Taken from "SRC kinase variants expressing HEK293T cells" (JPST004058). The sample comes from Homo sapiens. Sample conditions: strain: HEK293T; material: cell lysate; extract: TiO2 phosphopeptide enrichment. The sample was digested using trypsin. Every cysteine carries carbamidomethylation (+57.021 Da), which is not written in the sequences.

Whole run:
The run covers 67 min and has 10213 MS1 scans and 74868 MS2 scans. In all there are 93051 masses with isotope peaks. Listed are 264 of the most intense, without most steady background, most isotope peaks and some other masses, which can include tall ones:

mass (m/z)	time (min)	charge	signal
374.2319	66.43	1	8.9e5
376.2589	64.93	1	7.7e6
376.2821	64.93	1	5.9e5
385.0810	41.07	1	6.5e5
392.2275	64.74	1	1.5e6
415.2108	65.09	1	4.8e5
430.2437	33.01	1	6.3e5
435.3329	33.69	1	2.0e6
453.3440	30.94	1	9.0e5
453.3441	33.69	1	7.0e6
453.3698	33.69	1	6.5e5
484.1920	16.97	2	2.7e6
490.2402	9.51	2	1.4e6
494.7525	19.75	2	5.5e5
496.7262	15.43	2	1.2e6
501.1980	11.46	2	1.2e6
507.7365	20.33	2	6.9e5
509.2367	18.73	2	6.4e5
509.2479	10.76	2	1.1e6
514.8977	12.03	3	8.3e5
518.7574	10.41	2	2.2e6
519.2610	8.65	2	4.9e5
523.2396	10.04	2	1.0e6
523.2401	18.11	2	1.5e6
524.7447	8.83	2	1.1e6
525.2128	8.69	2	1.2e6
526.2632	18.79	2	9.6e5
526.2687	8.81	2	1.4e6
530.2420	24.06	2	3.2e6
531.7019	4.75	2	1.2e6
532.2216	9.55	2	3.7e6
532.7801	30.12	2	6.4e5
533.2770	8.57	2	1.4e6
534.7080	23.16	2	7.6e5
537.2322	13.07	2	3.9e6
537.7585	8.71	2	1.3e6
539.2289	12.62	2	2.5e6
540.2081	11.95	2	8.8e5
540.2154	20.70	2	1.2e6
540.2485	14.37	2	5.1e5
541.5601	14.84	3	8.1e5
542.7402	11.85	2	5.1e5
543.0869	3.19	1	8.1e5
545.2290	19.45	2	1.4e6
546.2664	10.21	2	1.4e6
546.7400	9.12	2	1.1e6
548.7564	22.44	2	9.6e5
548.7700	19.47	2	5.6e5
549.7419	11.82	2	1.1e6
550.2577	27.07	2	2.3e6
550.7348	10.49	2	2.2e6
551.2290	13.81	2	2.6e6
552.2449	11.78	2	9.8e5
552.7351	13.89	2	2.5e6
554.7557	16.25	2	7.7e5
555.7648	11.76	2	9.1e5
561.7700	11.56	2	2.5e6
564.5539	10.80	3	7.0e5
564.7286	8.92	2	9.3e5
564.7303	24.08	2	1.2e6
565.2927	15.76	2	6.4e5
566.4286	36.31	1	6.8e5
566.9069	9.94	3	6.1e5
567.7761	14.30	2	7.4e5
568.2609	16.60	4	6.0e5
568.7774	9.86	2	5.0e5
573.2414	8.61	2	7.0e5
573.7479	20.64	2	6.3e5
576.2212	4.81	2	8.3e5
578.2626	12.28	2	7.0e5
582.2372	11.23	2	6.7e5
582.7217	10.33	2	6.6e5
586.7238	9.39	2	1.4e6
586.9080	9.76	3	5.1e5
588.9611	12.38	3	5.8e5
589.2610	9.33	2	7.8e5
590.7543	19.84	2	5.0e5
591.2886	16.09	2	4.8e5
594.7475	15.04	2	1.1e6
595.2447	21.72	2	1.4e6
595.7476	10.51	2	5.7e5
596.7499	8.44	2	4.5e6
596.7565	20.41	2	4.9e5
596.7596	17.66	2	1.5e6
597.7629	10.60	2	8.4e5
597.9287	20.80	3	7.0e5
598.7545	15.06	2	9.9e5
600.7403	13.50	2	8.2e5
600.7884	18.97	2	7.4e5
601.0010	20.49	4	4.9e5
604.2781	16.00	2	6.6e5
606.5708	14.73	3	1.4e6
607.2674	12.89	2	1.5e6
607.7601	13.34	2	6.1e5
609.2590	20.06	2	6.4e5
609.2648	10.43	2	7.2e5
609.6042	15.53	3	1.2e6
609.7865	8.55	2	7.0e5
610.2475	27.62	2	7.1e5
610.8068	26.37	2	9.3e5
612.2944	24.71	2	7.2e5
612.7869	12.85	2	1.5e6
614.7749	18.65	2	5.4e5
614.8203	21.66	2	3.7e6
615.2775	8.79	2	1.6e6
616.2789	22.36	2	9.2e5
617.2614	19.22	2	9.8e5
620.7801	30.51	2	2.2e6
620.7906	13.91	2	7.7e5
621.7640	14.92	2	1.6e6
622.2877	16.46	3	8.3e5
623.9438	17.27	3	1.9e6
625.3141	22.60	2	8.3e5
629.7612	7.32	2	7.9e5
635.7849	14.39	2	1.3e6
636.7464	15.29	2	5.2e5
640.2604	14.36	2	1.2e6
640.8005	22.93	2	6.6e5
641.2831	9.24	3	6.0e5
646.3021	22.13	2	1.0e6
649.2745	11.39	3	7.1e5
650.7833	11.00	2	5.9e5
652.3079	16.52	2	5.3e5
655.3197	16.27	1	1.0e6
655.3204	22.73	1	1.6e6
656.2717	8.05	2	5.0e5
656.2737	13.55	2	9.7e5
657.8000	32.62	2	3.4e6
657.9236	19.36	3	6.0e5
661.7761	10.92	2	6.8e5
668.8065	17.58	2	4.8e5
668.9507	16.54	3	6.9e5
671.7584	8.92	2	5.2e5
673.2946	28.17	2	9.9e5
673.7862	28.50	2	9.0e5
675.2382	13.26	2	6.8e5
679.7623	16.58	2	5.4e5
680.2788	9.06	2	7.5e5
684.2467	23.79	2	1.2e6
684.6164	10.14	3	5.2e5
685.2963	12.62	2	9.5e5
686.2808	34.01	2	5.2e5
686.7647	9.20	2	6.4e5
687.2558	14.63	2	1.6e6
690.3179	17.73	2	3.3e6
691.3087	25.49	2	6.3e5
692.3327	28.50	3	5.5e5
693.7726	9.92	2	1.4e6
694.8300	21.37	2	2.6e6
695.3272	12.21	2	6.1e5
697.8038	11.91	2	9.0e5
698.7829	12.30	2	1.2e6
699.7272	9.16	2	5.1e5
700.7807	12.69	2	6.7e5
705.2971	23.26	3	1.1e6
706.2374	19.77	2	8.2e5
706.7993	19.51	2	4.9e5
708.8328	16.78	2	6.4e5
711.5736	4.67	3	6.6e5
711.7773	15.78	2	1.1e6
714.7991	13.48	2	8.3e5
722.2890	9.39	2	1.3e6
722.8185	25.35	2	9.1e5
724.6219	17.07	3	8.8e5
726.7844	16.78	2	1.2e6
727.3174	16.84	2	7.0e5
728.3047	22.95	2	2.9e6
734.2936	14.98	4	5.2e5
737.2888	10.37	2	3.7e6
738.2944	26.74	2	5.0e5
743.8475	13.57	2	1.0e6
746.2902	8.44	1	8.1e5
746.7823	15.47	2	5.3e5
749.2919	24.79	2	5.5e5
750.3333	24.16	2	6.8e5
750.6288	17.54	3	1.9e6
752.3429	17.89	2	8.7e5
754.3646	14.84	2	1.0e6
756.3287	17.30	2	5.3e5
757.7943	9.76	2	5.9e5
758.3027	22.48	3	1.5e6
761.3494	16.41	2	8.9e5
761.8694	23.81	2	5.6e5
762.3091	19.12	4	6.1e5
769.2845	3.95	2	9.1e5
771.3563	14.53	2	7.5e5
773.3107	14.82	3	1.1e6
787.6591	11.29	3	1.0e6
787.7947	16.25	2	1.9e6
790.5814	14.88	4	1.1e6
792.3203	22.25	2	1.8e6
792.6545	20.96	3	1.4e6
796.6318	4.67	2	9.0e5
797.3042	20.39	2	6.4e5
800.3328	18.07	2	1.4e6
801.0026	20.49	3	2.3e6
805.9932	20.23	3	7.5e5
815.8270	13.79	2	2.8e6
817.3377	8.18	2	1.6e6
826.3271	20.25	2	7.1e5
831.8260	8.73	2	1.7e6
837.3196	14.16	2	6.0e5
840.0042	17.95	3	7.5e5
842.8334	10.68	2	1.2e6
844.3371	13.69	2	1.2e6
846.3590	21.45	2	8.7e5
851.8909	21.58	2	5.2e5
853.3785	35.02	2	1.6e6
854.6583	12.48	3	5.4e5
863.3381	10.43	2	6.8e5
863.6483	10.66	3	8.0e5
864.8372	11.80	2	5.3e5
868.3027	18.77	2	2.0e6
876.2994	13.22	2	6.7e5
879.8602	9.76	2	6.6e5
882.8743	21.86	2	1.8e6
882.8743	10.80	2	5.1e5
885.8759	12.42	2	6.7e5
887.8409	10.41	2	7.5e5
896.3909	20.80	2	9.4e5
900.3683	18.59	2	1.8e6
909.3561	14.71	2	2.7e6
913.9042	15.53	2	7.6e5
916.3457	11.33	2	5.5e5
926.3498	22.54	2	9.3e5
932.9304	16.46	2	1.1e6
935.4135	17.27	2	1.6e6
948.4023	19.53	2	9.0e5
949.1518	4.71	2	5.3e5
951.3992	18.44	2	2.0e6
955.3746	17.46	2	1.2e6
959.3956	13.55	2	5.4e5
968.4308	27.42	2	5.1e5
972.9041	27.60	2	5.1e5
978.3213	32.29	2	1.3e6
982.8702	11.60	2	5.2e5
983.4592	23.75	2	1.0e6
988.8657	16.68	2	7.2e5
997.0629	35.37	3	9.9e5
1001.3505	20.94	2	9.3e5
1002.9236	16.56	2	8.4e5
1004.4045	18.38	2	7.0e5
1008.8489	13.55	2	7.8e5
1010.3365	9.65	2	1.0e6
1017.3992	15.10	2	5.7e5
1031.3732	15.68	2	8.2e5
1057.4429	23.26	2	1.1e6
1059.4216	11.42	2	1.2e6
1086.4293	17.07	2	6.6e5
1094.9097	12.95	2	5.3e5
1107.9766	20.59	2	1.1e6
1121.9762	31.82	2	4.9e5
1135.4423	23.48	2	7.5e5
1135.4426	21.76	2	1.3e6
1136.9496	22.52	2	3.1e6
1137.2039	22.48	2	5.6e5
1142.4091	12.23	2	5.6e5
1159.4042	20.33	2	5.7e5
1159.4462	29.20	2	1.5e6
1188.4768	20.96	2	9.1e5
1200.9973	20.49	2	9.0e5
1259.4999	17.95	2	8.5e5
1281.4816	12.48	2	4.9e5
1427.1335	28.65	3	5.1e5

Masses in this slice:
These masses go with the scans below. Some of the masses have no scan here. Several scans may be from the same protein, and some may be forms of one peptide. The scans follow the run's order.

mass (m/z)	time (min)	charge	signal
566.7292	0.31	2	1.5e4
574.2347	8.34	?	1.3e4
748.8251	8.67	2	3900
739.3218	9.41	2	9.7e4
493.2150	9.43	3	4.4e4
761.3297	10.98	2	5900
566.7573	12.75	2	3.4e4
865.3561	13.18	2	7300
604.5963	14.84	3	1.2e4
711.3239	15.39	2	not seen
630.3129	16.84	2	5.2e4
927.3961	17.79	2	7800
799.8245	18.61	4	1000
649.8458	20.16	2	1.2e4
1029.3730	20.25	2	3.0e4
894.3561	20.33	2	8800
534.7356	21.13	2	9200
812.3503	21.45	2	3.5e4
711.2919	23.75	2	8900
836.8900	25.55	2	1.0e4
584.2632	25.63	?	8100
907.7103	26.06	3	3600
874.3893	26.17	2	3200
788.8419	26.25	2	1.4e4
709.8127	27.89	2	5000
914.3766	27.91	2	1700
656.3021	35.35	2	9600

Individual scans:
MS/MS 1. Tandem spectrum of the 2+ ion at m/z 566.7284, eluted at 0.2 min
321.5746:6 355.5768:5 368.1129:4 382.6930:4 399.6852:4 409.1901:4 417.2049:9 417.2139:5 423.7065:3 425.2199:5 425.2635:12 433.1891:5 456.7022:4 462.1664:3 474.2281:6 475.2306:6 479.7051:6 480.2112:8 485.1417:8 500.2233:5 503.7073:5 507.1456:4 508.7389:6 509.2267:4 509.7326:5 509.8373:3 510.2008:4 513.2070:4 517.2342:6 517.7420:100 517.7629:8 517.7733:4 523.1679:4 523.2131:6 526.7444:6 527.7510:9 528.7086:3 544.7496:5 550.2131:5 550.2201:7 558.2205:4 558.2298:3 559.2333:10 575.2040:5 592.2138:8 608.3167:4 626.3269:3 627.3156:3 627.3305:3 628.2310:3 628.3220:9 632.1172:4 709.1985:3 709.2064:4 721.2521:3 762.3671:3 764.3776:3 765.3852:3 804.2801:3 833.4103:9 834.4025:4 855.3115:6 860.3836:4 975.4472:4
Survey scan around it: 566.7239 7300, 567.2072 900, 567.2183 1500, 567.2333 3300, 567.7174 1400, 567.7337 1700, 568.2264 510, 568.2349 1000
Assigned peaks: [(425.2635, "y3 +HIR"), (627.3156, "y5 +SD"), (764.3776, "y6 +H"), (382.6930, "y6(2+)"), (523.2131, "y8(2+) +NS(ph)"), (417.2049, "y7-98(2+)"), (474.2281, "y8-98(2+)"), (517.7420, "p-98(2+)"), (558.2205, "p-17(2+)")]
First choice: SNS(ph)HSDHIR [high]

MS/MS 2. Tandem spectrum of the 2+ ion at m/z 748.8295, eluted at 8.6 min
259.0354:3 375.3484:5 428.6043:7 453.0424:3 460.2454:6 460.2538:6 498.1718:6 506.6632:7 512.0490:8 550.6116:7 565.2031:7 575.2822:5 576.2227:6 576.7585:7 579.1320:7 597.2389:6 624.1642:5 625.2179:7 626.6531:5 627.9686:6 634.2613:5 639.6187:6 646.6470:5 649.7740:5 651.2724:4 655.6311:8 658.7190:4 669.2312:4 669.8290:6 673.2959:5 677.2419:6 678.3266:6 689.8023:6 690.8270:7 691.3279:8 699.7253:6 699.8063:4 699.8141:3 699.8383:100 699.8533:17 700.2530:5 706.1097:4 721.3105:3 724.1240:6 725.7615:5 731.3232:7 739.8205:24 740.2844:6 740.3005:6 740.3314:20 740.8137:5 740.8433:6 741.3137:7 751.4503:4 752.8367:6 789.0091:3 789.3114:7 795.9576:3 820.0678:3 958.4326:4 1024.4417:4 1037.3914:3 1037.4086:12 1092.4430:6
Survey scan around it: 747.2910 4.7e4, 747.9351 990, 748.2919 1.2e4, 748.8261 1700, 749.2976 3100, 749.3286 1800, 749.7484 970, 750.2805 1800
Assigned peaks: [(460.2538, "y4"), (575.2822, "y5 +D"), (1037.4086, "b8"), (699.8383, "p-98(2+)"), (739.8205, "p-18(2+)"), (740.3005, "p-17(2+)")]
First choice: ERPS(ph)SREDTPSR [very low] / ERPSS(ph)REDTPSR [very low]
Too few site-determining ions to place the modification firmly.

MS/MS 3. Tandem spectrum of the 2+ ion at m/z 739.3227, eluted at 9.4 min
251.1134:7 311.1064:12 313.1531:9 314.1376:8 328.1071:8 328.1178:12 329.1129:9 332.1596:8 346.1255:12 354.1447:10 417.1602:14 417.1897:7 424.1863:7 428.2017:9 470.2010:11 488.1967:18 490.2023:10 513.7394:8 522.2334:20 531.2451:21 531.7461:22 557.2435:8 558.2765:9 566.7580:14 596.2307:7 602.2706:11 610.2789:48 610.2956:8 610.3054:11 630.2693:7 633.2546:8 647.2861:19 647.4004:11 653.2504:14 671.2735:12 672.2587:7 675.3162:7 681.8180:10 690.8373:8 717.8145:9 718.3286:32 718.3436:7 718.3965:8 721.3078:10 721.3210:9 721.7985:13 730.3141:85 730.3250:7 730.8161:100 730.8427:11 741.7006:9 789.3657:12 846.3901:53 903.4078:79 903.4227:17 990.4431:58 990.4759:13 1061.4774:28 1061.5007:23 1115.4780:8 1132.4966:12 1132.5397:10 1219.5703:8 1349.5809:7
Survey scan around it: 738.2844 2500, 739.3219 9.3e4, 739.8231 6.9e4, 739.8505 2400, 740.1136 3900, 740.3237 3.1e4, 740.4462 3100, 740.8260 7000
Assigned peaks: [(647.2861, "y4"), (718.3286, "y5 +A"), (789.3657, "y6 +A"), (846.3901, "y7 +G"), (903.4078, "y8 +G"), (990.4431, "y9 +S"), (1061.4774, "y10 +A"), (531.2451, "y10(2+)"), (1132.4966, "y11 +A"), (566.7580, "y11(2+)"), (1219.5703, "y12 +S"), (610.2789, "y12(2+)"), (346.1255, "b3 +EES"), (417.1602, "b4 +A"), (488.1967, "b5 +A"), (630.2693, "y4-17"), (522.2334, "y10-18(2+)"), (1115.4780, "y11-17"), (328.1178, "b3-18"), (671.2735, "b8-18"), (730.3141, "p-18(2+)"), (730.8161, "p-17(2+)"), (531.7461, "y10(2+) isotope")]
First choice: EESAASGGAAY(ph)TKR [very high]

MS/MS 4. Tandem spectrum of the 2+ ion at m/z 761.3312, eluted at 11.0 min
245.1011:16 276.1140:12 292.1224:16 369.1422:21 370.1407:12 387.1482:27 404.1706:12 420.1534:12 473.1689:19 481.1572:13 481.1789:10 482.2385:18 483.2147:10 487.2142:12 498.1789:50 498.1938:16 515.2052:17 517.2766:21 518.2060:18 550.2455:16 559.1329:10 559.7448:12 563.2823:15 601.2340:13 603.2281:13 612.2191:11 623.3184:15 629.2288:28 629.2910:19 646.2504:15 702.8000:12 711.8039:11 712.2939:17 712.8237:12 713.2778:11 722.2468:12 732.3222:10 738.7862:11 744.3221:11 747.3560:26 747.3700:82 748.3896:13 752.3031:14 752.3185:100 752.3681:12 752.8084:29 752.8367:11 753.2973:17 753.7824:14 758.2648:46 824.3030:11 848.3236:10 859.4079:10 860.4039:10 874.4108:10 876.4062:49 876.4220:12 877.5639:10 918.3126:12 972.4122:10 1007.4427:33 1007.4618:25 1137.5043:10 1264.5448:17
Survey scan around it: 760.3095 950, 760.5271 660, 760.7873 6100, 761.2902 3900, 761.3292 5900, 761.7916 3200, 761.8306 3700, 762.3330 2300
Assigned peaks: [(517.2766, "y4"), (747.3700, "y6 +TE"), (876.4062, "y7 +E"), (1007.4427, "y8 +M"), (1264.5448, "y10 +EQ"), (387.1482, "b3 +QEE"), (515.2052, "b4 +Q"), (646.2504, "b5 +M"), (629.2910, "y5-17"), (559.7448, "y9-17(2+)"), (369.1422, "b3-18"), (498.1789, "b4-17"), (629.2288, "b5-17"), (758.2648, "b6-17"), (487.2142, "a4"), (752.3185, "p-18(2+)"), (752.8084, "p-17(2+)")]
First choice: QEEQMETEQQNK [very high]

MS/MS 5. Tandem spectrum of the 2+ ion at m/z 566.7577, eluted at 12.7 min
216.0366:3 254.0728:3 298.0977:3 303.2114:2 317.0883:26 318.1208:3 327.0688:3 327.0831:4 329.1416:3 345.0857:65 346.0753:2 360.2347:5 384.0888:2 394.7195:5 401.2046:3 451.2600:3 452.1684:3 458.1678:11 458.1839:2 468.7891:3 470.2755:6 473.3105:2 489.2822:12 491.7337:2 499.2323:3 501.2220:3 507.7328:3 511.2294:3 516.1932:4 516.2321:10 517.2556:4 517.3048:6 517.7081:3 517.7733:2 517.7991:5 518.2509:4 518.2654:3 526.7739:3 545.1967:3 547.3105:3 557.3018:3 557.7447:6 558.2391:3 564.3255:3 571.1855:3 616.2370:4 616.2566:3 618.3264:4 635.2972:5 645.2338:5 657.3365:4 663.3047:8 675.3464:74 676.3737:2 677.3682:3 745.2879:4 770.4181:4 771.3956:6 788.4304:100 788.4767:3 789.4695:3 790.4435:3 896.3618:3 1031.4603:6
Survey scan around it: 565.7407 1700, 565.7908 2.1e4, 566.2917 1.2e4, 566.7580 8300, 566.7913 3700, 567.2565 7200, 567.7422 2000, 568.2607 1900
Assigned peaks: [(303.2114, "y2 +KR"), (360.2347, "y3 +G"), (489.2822, "y4 +E"), (618.3264, "y5 +E"), (675.3464, "y6 +G"), (788.4304, "y7 +L"), (394.7195, "y7(2+)"), (1031.4603, "y8 +Y(ph)"), (516.2321, "y8(2+)"), (345.0857, "b2 +TY(ph)"), (458.1678, "b3 +L"), (657.3365, "y6-18"), (770.4181, "y7-18"), (771.3956, "y7-17"), (327.0688, "b2-18"), (317.0883, "a2"), (517.7733, "p-98(2+)"), (557.7447, "p-18(2+)"), (558.2391, "p-17(2+)")]
First choice: TY(ph)LGEEGKR [very high]

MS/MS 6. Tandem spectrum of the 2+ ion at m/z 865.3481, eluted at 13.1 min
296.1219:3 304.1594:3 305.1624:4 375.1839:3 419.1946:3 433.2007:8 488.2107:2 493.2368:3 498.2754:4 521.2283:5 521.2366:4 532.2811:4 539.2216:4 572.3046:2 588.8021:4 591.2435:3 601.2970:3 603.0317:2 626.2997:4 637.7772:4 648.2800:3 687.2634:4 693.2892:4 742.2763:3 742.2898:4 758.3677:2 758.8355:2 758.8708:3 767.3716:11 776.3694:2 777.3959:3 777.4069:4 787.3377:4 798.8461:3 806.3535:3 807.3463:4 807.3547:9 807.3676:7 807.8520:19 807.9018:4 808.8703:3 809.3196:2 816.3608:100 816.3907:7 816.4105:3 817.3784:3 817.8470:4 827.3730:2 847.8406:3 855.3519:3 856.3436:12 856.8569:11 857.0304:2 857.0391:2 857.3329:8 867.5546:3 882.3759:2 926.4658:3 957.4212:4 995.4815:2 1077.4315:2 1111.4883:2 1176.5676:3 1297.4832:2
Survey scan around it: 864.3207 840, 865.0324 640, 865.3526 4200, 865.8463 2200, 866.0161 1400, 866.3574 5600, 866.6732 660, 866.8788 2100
Assigned peaks: [(304.1594, "y2 +ER"), (433.2007, "y3 +E"), (532.2811, "y4 +V"), (827.3730, "y6 +KS(ph)"), (521.2366, "b5"), (1297.4832, "b11"), (601.2970, "y5-98"), (1111.4883, "y9-98"), (637.7772, "y10-98(2+)"), (742.2763, "y11-17(2+)"), (591.2435, "b6-17"), (493.2368, "a5"), (816.3608, "p-98(2+)"), (856.3436, "p-18(2+)")]
First choice: GTAQYSS(ph)QKS(ph)VEER [low] / GTAQYS(ph)SQKS(ph)VEER [low] / GTAQY(ph)SSQKS(ph)VEER [very low]
Too few site-determining ions to place the modification firmly.

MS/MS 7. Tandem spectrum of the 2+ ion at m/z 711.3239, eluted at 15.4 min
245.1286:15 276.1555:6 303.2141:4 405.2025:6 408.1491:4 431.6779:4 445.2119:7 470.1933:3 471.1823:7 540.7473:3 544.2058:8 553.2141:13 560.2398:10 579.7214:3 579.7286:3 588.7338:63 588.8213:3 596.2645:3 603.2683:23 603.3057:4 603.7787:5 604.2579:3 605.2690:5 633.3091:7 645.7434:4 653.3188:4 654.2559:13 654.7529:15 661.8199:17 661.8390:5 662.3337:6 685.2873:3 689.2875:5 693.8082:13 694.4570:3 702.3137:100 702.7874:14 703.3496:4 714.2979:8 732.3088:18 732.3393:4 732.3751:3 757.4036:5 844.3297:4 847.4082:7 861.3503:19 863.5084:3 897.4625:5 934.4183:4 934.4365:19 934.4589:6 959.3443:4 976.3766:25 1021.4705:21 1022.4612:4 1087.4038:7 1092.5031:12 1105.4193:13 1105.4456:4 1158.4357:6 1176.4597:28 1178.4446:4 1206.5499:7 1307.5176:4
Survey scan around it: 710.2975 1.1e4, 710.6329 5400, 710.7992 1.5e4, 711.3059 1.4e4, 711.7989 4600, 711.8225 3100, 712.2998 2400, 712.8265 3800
Assigned peaks: [(276.1555, "y2 +EK"), (405.2025, "y3 +E"), (633.3091, "y5 +EV"), (732.3751, "y6 +V"), (847.4082, "y7 +D"), (934.4365, "y8 +S"), (1021.4705, "y9 +S"), (1092.5031, "y10 +A"), (1206.5499, "y11 +N"), (603.7787, "y11(2+)"), (471.1823, "b5-17"), (702.3137, "p-18(2+)")]
First choice: QSNASSDVEVEEK [very high]

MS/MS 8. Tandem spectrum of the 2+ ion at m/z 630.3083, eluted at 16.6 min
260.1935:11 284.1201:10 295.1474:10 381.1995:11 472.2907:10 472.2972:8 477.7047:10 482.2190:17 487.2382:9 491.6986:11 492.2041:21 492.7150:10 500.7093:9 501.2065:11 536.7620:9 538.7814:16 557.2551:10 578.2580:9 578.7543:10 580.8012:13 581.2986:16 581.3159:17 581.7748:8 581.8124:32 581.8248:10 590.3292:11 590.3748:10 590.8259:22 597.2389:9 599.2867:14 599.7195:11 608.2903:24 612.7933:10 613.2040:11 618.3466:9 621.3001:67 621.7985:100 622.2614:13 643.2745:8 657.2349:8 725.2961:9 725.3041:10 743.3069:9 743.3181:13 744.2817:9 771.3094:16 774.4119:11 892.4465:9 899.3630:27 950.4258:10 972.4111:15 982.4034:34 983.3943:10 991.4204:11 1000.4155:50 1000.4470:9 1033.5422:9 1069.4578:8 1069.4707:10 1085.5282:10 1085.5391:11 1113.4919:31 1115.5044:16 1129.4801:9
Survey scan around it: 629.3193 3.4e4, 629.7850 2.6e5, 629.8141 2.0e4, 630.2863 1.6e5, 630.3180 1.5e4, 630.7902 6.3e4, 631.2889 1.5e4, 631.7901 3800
Assigned peaks: [(260.1935, "y2 +LK"), (618.3466, "y5 +EQT"), (771.3094, "b5"), (899.3630, "b6 +Q"), (1000.4155, "b7 +T"), (500.7093, "b7(2+)"), (1113.4919, "b8 +L"), (557.2551, "b8(2+)"), (972.4111, "y7-18"), (1129.4801, "y8-17"), (982.4034, "b7-18"), (983.3943, "b7-17"), (491.6986, "b7-18(2+)"), (492.2041, "b7-17(2+)"), (743.3069, "a5"), (581.3159, "p-98(2+)"), (621.3001, "p-18(2+)"), (621.7985, "p-17(2+)"), (501.2065, "b7(2+) isotope")]
First choice: IREY(ph)EQTLK [very high]

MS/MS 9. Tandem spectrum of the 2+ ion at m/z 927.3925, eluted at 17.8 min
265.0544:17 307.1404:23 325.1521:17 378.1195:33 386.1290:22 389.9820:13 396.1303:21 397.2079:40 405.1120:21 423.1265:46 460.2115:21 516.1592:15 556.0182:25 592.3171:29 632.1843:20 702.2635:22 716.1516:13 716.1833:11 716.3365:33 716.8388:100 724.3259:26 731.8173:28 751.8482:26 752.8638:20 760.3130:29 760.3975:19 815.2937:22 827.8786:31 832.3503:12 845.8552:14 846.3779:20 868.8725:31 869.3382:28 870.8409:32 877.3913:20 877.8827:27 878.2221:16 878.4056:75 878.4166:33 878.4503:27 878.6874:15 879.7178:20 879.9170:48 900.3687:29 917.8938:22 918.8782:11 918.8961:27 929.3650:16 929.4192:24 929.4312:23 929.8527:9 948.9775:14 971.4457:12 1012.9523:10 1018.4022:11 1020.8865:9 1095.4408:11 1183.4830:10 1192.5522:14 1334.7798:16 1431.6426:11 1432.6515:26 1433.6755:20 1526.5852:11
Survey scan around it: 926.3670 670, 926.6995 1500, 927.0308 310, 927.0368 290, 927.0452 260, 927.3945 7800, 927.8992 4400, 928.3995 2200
Assigned peaks: [(397.2079, "y3 +SYK"), (846.3779, "y8"), (1192.5522, "y12"), (1431.6426, "y15 +PAA"), (716.3365, "y15(2+)"), (751.8482, "y16(2+) +A"), (265.0544, "b2 +S(ph)P"), (423.1265, "b4 +SA"), (1095.4408, "b12"), (325.1521, "b4-98"), (405.1120, "b4-18"), (1526.5852, "b17-18"), (878.4056, "p-98(2+)"), (918.8782, "p-17(2+)")]
First choice: S(ph)PSAPAATSSASSSTSSYK [high]

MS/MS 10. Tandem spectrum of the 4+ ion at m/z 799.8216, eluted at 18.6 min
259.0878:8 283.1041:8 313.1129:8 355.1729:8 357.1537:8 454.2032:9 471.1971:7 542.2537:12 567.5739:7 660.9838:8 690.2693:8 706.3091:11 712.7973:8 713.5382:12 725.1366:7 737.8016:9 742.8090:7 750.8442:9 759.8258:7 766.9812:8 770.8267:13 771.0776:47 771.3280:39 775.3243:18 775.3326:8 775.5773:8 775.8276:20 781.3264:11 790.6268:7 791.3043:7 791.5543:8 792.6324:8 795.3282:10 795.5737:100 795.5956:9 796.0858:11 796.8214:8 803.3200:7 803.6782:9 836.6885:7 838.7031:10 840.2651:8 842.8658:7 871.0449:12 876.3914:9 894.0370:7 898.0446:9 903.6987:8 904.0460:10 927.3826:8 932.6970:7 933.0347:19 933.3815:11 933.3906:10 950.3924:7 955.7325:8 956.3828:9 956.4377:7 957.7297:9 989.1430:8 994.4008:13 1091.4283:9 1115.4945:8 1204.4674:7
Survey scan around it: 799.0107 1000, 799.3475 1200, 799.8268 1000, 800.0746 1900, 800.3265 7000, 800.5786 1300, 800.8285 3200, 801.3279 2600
Assigned peaks: [(542.2537, "y4"), (1204.4674, "y19(2+)"), (803.3200, "y19(3+)"), (903.6987, "y22(3+) +SDV"), (932.6970, "y23(3+) +S"), (956.3828, "y24(3+) +A"), (994.4008, "y25(3+) +N"), (690.2693, "b7"), (950.3924, "b17(2+)"), (775.3243, "b20(3+) +S(ph)KE"), (313.1129, "b3-17"), (771.3280, "b8-18"), (775.3326, "p-98(4+)"), (795.3282, "p-18(4+)"), (795.5737, "p-17(4+)"), (775.5773, "p-98(4+) isotope"), (775.8276, "p-98(4+) 2nd isotope"), (933.0347, "y23(3+) isotope")]
First choice: QSNASSDVEVEEKETS(ph)VS(ph)KEDTDHEEK [very low] / QSNASSDVEVEEKETS(ph)VSKEDT(ph)DHEEK [very low] / QSNASSDVEVEEKETSVS(ph)KEDT(ph)DHEEK [very low] / QSNAS(ph)SDVEVEEKETSVS(ph)KEDTDHEEK [very low]
Too few site-determining ions to place the modification firmly.

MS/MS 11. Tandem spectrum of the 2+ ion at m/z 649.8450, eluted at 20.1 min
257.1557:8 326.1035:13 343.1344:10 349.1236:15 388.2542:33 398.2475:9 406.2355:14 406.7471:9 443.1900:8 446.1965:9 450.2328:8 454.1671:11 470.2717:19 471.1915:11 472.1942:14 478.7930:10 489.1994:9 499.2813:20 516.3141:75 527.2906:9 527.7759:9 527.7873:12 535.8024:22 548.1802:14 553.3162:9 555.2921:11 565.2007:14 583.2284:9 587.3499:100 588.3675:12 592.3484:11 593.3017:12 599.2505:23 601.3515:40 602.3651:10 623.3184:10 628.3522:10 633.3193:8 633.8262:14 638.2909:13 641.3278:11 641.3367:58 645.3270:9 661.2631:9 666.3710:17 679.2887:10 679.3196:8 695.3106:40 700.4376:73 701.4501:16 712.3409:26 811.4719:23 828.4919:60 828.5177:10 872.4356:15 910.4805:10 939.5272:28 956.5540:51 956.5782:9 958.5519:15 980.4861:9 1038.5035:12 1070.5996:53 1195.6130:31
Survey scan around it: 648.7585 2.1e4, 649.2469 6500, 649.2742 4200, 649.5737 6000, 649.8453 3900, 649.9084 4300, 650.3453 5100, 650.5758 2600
Assigned peaks: [(388.2542, "y3 +LQK"), (516.3141, "y4 +Q"), (587.3499, "y5 +A"), (700.4376, "y6 +L"), (828.4919, "y7 +Q"), (956.5540, "y8 +Q"), (1070.5996, "y9 +N"), (535.8024, "y9(2+)"), (343.1344, "b3 +NNN"), (471.1915, "b4 +Q"), (599.2505, "b5 +Q"), (712.3409, "b6 +L"), (499.2813, "y4-17"), (811.4719, "y7-17"), (406.2355, "y7-17(2+)"), (939.5272, "y8-17"), (470.2717, "y8-17(2+)"), (527.2906, "y9-17(2+)"), (326.1035, "b3-17"), (454.1671, "b4-17"), (695.3106, "b6-17"), (641.3278, "p-17(2+)")]
First choice: NNNQQLAQLQK [very high]

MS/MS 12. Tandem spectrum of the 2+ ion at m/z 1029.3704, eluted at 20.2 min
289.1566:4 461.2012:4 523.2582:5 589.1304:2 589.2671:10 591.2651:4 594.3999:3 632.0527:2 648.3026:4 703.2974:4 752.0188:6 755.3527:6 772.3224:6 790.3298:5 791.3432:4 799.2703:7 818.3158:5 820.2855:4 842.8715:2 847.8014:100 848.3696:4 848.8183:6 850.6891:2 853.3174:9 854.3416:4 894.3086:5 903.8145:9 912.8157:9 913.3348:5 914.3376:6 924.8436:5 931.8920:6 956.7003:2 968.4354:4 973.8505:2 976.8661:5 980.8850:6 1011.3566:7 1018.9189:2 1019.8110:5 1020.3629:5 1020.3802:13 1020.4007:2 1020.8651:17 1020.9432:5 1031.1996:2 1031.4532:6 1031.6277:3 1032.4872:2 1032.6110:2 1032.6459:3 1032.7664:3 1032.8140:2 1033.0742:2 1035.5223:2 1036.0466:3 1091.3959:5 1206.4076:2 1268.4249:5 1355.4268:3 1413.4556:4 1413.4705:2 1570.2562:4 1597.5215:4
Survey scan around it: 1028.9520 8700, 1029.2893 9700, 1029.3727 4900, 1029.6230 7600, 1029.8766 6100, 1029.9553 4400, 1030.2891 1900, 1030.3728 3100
Assigned peaks: [(461.2012, "y5"), (790.3298, "y8 +EAE"), (523.2582, "b6"), (1268.4249, "b12"), (1597.5215, "b15 +EAE"), (772.3224, "y8-18"), (1020.3629, "p-18(2+)"), (1020.8651, "p-17(2+)")]
First choice: AADPPAENS(ph)S(ph)APEAEQGGAE [low]

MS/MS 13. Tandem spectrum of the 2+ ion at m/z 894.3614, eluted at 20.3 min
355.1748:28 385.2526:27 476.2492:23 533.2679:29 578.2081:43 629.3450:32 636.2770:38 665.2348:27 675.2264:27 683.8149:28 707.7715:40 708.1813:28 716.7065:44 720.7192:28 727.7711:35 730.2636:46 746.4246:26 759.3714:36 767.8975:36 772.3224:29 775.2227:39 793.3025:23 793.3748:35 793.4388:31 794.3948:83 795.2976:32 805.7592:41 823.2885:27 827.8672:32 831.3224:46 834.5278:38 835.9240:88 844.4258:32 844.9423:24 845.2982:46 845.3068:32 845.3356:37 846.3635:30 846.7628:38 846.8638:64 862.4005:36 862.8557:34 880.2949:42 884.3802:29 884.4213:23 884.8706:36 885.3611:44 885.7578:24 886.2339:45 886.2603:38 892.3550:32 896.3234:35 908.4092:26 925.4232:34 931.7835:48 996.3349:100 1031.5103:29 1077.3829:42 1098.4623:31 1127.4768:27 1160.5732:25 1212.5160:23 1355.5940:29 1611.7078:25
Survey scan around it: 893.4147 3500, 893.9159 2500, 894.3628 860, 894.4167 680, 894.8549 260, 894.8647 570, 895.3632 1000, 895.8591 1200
Assigned peaks: [(476.2492, "y5"), (533.2679, "y6 +G"), (793.3748, "y8 +PY"), (908.4092, "y9 +D"), (578.2081, "b7"), (823.2885, "b9 +NM"), (880.2949, "b10 +G"), (675.2264, "b8-17"), (795.2976, "a9"), (885.3611, "p-18(2+)")]
First choice: MGGGGAM(ox)NMGDPYGSGGQK [moderate] / MGGGGAMNM(ox)GDPYGSGGQK [very low]
Too few site-determining ions to place the modification firmly.

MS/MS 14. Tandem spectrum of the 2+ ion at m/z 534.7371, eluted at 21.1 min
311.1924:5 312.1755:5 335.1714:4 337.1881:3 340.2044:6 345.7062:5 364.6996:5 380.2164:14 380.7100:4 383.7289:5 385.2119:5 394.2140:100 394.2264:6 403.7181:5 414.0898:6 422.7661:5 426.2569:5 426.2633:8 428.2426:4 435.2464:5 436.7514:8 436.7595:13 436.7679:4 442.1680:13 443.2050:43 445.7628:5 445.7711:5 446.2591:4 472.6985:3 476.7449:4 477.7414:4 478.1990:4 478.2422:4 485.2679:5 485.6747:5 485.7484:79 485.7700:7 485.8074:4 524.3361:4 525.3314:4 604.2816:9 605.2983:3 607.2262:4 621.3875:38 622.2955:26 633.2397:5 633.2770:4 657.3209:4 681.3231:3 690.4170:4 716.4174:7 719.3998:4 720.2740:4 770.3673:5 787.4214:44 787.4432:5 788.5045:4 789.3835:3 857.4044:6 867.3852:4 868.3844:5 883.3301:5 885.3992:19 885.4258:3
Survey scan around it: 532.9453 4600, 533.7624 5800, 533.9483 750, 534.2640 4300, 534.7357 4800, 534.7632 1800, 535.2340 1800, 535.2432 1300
Assigned peaks: [(312.1755, "y2 +HR"), (524.3361, "y4 +VL"), (621.3875, "y5 +P"), (311.1924, "y5(2+)"), (478.1990, "y7(2+) +S(ph)S(ph)"), (690.4170, "y6-98"), (770.3673, "y6-18"), (345.7062, "y6-98(2+)"), (857.4044, "y7-98"), (485.7484, "p-98(2+)")]
First choice: LS(ph)S(ph)PVLHR [very high]

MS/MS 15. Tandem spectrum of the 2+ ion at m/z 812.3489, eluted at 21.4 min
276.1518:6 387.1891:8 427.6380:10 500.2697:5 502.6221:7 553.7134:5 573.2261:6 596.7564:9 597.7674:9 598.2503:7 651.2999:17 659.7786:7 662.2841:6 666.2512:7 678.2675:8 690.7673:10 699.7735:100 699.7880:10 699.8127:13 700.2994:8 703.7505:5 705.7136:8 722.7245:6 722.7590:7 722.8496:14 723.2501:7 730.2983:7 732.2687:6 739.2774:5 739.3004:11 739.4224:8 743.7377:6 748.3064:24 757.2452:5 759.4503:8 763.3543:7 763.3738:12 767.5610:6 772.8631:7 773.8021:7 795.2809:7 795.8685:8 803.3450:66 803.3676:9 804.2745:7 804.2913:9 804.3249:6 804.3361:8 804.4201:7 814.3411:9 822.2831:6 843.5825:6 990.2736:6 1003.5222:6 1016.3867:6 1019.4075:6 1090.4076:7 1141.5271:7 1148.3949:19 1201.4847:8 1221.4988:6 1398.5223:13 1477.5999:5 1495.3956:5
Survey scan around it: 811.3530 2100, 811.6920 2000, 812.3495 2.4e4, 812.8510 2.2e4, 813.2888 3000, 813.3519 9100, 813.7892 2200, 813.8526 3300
Assigned peaks: [(276.1518, "y2 +EK"), (1148.3949, "y8"), (1398.5223, "y10 +HI"), (699.7735, "y10(2+)"), (748.3064, "y11(2+) +P"), (553.7134, "b8(2+)"), (1477.5999, "b11 +LEE"), (739.3004, "b11(2+)"), (387.1891, "y3-18"), (500.2697, "y4-18"), (690.7673, "y10-18(2+)"), (1201.4847, "b9-18"), (666.2512, "b10-17(2+)"), (730.2983, "b11-18(2+)"), (763.3543, "p-98(2+)"), (803.3450, "p-18(2+)")]
First choice: KPHIY(ph)Y(ph)GSLEEK [very high]

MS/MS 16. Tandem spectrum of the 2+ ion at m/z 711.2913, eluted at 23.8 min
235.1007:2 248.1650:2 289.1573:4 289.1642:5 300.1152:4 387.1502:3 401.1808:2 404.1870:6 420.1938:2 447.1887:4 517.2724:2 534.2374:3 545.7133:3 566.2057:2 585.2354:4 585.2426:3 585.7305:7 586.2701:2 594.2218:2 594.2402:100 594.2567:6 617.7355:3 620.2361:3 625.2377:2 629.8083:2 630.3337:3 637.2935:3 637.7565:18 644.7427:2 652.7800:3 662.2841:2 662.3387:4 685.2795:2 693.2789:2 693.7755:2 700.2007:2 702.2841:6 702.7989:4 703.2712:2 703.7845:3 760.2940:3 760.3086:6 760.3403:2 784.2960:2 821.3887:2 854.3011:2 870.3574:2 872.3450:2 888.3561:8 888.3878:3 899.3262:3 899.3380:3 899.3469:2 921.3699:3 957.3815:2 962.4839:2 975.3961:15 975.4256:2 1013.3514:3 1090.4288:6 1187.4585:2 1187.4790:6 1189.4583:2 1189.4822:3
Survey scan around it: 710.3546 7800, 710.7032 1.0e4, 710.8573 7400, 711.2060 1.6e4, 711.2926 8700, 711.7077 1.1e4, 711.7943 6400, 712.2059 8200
Assigned peaks: [(289.1642, "y2 +NR"), (404.1870, "y3 +D"), (517.2724, "y4 +I"), (760.3086, "y5 +Y(ph)"), (888.3561, "y6 +Q"), (975.3961, "y7 +S"), (1090.4288, "y8 +D"), (545.7133, "y8(2+)"), (1187.4790, "y9 +P"), (594.2402, "y9(2+)"), (637.7565, "y10(2+) +S"), (447.1887, "b4"), (662.2841, "b6 +SQ"), (870.3574, "y6-18"), (957.3815, "y7-18"), (585.2354, "y9-18(2+)"), (585.7305, "y9-17(2+)"), (702.2841, "p-18(2+)"), (387.1502, "int. SPDS"), (784.2960, "int. PDSQY(ph)I")]
First choice: FSPDSQY(ph)IDNR [very high]

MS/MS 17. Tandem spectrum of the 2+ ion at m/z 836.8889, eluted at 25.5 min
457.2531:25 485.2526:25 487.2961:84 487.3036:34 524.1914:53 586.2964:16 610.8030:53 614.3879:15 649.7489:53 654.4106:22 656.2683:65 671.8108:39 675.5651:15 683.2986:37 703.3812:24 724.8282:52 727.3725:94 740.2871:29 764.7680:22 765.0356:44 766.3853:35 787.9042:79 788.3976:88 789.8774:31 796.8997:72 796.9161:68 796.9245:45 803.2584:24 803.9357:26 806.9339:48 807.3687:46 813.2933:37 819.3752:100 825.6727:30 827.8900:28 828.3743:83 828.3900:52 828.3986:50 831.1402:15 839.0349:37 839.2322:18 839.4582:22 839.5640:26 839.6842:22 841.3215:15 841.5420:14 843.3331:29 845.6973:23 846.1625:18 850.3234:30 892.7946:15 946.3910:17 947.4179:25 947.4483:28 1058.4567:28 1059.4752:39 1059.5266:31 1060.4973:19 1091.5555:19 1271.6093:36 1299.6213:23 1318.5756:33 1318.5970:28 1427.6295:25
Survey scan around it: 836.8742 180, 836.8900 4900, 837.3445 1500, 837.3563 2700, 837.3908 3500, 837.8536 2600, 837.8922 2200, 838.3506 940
Assigned peaks: [(487.2961, "y4"), (703.3812, "y6 +SE"), (946.3910, "y7 +Y(ph)"), (1059.4752, "y8 +L"), (485.2526, "b4"), (727.3725, "b6 +EL"), (1427.6295, "b11"), (457.2531, "a4"), (787.9042, "p-98(2+)"), (827.8900, "p-18(2+)"), (828.3743, "p-17(2+)"), (828.3900, "p-18(2+) isotope"), (828.3986, "p-18(2+) isotope")]
First choice: ARQEELY(ph)SELQAR [moderate] / ARQEELYS(ph)ELQAR [very low]
Too few site-determining ions to place the modification firmly.

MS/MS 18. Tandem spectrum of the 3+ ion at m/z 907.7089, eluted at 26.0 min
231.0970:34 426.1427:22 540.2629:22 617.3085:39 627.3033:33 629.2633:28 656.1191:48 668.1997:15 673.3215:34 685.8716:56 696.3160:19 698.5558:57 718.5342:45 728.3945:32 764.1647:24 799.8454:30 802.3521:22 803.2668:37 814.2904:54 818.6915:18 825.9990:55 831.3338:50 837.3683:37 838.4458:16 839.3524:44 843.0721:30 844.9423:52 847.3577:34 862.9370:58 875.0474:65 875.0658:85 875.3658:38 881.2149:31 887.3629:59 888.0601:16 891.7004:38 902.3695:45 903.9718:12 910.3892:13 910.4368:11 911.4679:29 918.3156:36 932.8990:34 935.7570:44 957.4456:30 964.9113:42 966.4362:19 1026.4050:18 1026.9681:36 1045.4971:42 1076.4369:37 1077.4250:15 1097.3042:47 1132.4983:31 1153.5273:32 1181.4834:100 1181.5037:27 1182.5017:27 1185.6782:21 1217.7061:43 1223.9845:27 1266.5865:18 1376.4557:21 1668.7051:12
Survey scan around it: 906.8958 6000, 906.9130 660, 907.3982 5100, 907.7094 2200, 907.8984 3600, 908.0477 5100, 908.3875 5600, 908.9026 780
Assigned peaks: [(673.3215, "y6"), (847.3577, "y16(2+)"), (1076.4369, "y20(2+)"), (1181.4834, "y22(2+) +PL"), (231.0970, "b2 +TE"), (627.3033, "b6"), (799.8454, "b15(2+)"), (1132.4983, "y22-98(2+)"), (696.3160, "b7-98"), (875.0474, "p-98(3+)")]
First choice: TEEPLGS(ph)PHPSGTVES(ph)PGEGPQDTR [high]

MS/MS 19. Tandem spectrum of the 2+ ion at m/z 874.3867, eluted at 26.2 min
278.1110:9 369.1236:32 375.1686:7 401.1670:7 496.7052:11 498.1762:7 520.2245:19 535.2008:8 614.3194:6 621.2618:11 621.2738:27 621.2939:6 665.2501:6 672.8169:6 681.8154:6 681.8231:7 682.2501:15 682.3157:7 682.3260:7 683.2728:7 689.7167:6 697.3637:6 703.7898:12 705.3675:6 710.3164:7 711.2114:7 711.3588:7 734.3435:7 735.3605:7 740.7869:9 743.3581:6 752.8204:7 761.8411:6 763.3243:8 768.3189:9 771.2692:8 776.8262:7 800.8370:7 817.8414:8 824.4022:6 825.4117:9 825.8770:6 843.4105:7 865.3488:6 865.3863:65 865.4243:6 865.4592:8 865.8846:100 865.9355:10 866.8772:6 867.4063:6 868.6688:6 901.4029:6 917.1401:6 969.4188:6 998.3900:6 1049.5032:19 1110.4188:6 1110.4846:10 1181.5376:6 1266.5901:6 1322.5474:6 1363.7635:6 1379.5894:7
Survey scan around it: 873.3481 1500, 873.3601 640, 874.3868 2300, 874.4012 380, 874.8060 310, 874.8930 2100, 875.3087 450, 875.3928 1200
Assigned peaks: [(520.2245, "y4"), (621.2738, "y5 +T"), (734.3435, "y6 +I"), (1049.5032, "y9 +SDI"), (681.8154, "y12(2+) +PSE"), (761.8411, "y13(2+) +C"), (672.8169, "y12-18(2+)"), (752.8204, "y13-18(2+)"), (369.1236, "b3-17"), (682.2501, "b6-17"), (1110.4846, "b10-17"), (865.3863, "p-18(2+)"), (865.8846, "p-17(2+)"), (401.1670, "int. PSES"), (682.3157, "y12(2+) isotope")]
First choice: QPCPSESDIITEEDK [high]

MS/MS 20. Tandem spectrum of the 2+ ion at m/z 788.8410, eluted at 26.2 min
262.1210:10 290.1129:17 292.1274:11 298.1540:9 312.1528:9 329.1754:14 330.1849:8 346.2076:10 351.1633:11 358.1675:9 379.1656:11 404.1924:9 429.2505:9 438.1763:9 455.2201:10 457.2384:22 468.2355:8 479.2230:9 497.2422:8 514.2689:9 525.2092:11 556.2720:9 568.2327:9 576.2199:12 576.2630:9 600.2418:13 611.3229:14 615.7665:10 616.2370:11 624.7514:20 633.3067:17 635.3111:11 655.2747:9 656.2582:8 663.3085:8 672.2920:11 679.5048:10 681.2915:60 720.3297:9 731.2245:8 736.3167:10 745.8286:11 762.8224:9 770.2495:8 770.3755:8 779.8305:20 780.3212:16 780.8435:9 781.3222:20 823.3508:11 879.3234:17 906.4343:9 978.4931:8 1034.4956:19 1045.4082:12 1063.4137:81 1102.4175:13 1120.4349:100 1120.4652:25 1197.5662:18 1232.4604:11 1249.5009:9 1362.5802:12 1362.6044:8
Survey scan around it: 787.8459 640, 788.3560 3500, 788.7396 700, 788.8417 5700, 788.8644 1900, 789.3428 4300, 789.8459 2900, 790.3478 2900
Assigned peaks: [(576.2199, "y3 +Y(ph)WK"), (879.3234, "y6 +SSE"), (1063.4137, "y8 +PS"), (1120.4349, "y9 +G"), (624.7514, "y10(2+) +Q"), (681.2915, "y11(2+) +L"), (457.2384, "b4"), (514.2689, "b5 +G"), (611.3229, "b6 +P"), (1045.4082, "y8-18"), (1102.4175, "y9-18"), (616.2370, "y10-17(2+)"), (672.2920, "y11-18(2+)"), (736.3167, "y12-18(2+)"), (312.1528, "b3-17"), (497.2422, "b5-17"), (779.8305, "p-18(2+)"), (780.3212, "p-17(2+)"), (731.2245, "int. PSSSEY(ph)")]
First choice: SQLQGPSSSEY(ph)WK [very high]

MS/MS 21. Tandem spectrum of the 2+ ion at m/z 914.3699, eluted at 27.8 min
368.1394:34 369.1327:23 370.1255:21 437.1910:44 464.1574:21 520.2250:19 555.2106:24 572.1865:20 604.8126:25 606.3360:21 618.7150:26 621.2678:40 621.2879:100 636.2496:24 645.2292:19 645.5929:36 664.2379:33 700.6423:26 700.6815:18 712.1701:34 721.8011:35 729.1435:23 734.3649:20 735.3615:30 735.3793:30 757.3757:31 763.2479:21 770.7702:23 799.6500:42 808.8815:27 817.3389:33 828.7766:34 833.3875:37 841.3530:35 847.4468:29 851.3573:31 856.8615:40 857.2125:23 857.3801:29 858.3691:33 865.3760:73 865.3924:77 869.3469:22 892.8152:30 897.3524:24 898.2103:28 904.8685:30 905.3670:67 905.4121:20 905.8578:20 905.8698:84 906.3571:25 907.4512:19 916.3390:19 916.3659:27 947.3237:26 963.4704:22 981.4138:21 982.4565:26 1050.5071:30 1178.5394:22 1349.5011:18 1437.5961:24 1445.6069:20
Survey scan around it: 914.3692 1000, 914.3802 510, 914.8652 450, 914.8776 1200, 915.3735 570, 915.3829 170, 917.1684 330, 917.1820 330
Against scan 19, the neutral mass is about 79.97 Da heavier. Recurring here: that scan's y4 and y5. Shifted by that mass, divided by the ion's charge: that scan's y12(2+) to 721.8011.
Assigned peaks: [(520.2250, "y4"), (621.2678, "y5 +T"), (734.3649, "y6 +I"), (847.4468, "y7 +I"), (1178.5394, "y10 +ESD"), (721.8011, "y12(2+) +PS(ph)"), (841.3530, "y14-18(2+)"), (368.1394, "b3-18"), (865.3760, "p-98(2+)"), (905.3670, "p-18(2+)"), (905.8578, "p-17(2+)"), (905.8698, "p-18(2+) isotope"), (906.3571, "p-17(2+) isotope")]
First choice: QPCPS(ph)ESDIITEEDK [moderate] / QPCPSES(ph)DIITEEDK [very low]
Too few site-determining ions to place the modification firmly.

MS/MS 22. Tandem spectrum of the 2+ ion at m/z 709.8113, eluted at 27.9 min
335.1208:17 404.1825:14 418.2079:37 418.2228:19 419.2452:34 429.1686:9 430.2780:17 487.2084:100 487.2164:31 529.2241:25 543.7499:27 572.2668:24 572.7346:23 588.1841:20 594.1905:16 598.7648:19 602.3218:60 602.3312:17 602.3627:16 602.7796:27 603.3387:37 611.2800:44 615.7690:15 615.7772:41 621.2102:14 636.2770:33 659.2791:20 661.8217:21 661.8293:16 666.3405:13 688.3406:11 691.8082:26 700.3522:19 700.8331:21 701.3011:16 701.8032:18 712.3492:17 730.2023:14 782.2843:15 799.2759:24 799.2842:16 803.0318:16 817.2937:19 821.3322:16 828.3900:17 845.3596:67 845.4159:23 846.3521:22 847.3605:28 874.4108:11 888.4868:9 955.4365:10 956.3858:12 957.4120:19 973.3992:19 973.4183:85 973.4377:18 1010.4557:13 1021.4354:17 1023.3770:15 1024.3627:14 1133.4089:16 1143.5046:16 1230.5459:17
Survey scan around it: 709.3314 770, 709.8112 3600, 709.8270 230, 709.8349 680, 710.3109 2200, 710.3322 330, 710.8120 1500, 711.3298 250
Assigned peaks: [(430.2780, "y4"), (602.3218, "y6 +GD"), (845.3596, "y7 +Y(ph)"), (973.4183, "y8 +Q"), (487.2084, "y8(2+)"), (543.7499, "y9(2+) +I"), (1143.5046, "y10 +G"), (572.2668, "y10(2+)"), (1230.5459, "y11 +S"), (615.7772, "y11(2+)"), (817.2937, "b7"), (956.3858, "y8-17"), (799.2842, "b7-18"), (701.3011, "p-17(2+)"), (701.8032, "p-17(2+) isotope")]
First choice: MGSGIQY(ph)GDAALR [very high]

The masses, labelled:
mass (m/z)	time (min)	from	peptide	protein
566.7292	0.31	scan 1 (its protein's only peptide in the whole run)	SNS(ph)HSDHIR	C16orf87 (rests on one peptide)
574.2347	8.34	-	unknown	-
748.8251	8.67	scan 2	ERPS(ph)SREDTPSR (only a guess)	TJP2, if the peptide is right
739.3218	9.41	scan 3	EESAASGGAAY(ph)TKR	THRAP3
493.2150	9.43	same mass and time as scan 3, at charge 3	EESAASGGAAY(ph)TKR	THRAP3
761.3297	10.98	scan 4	QEEQMETEQQNK	PSIP1
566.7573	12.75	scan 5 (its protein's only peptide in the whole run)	TY(ph)LGEEGKR	NTMT1 (rests on one peptide)
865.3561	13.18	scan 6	GTAQYSS(ph)QKS(ph)VEER (site uncertain)	PKP2
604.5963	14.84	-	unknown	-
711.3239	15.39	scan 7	QSNASSDVEVEEK	PSIP1
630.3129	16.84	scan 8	IREY(ph)EQTLK	CUX1
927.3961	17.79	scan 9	S(ph)PSAPAATSSASSSTSSYK	LRRC41
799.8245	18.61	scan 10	QSNASSDVEVEEKETS(ph)VS(ph)KEDTDHEEK (only a guess)	PSIP1, if the peptide is right
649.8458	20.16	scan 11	NNNQQLAQLQK	NCKAP1
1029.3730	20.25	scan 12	AADPPAENS(ph)S(ph)APEAEQGGAE (uncertain)	YBX1, if the peptide is right
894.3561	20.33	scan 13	MGGGGAM(ox)NMGDPYGSGGQK (site uncertain)	SFPQ
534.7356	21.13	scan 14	LS(ph)S(ph)PVLHR	DBN1
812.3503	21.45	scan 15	KPHIY(ph)Y(ph)GSLEEK	PRPF4
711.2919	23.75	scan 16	FSPDSQY(ph)IDNR	PARD3
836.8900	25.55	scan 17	ARQEELY(ph)SELQAR (site uncertain)	PLEC
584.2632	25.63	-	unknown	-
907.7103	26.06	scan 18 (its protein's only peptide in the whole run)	TEEPLGS(ph)PHPSGTVES(ph)PGEGPQDTR	ZNF446 (rests on one peptide)
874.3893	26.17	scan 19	QPCPSESDIITEEDK	PSIP1
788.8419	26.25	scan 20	SQLQGPSSSEY(ph)WK	CUX1
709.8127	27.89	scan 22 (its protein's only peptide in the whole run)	MGSGIQY(ph)GDAALR	RAB4A (rests on one peptide)
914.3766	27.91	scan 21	QPCPS(ph)ESDIITEEDK (site uncertain)	PSIP1
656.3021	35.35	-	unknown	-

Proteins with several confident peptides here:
- Scans 4, 7, 19 and 21: 3 peptides of PC4 and SFRS1-interacting protein (PSIP1, O75475). These scans cover residues 101-113, 202-216 and 318-329 of its 530 residues. Scan 10 may belong here too.
- Scans 8 and 20: 2 peptides of Homeobox protein cut-like 1 (CUX1, P39880). These scans cover residues 146-154 and 868-880 of its 1505 residues.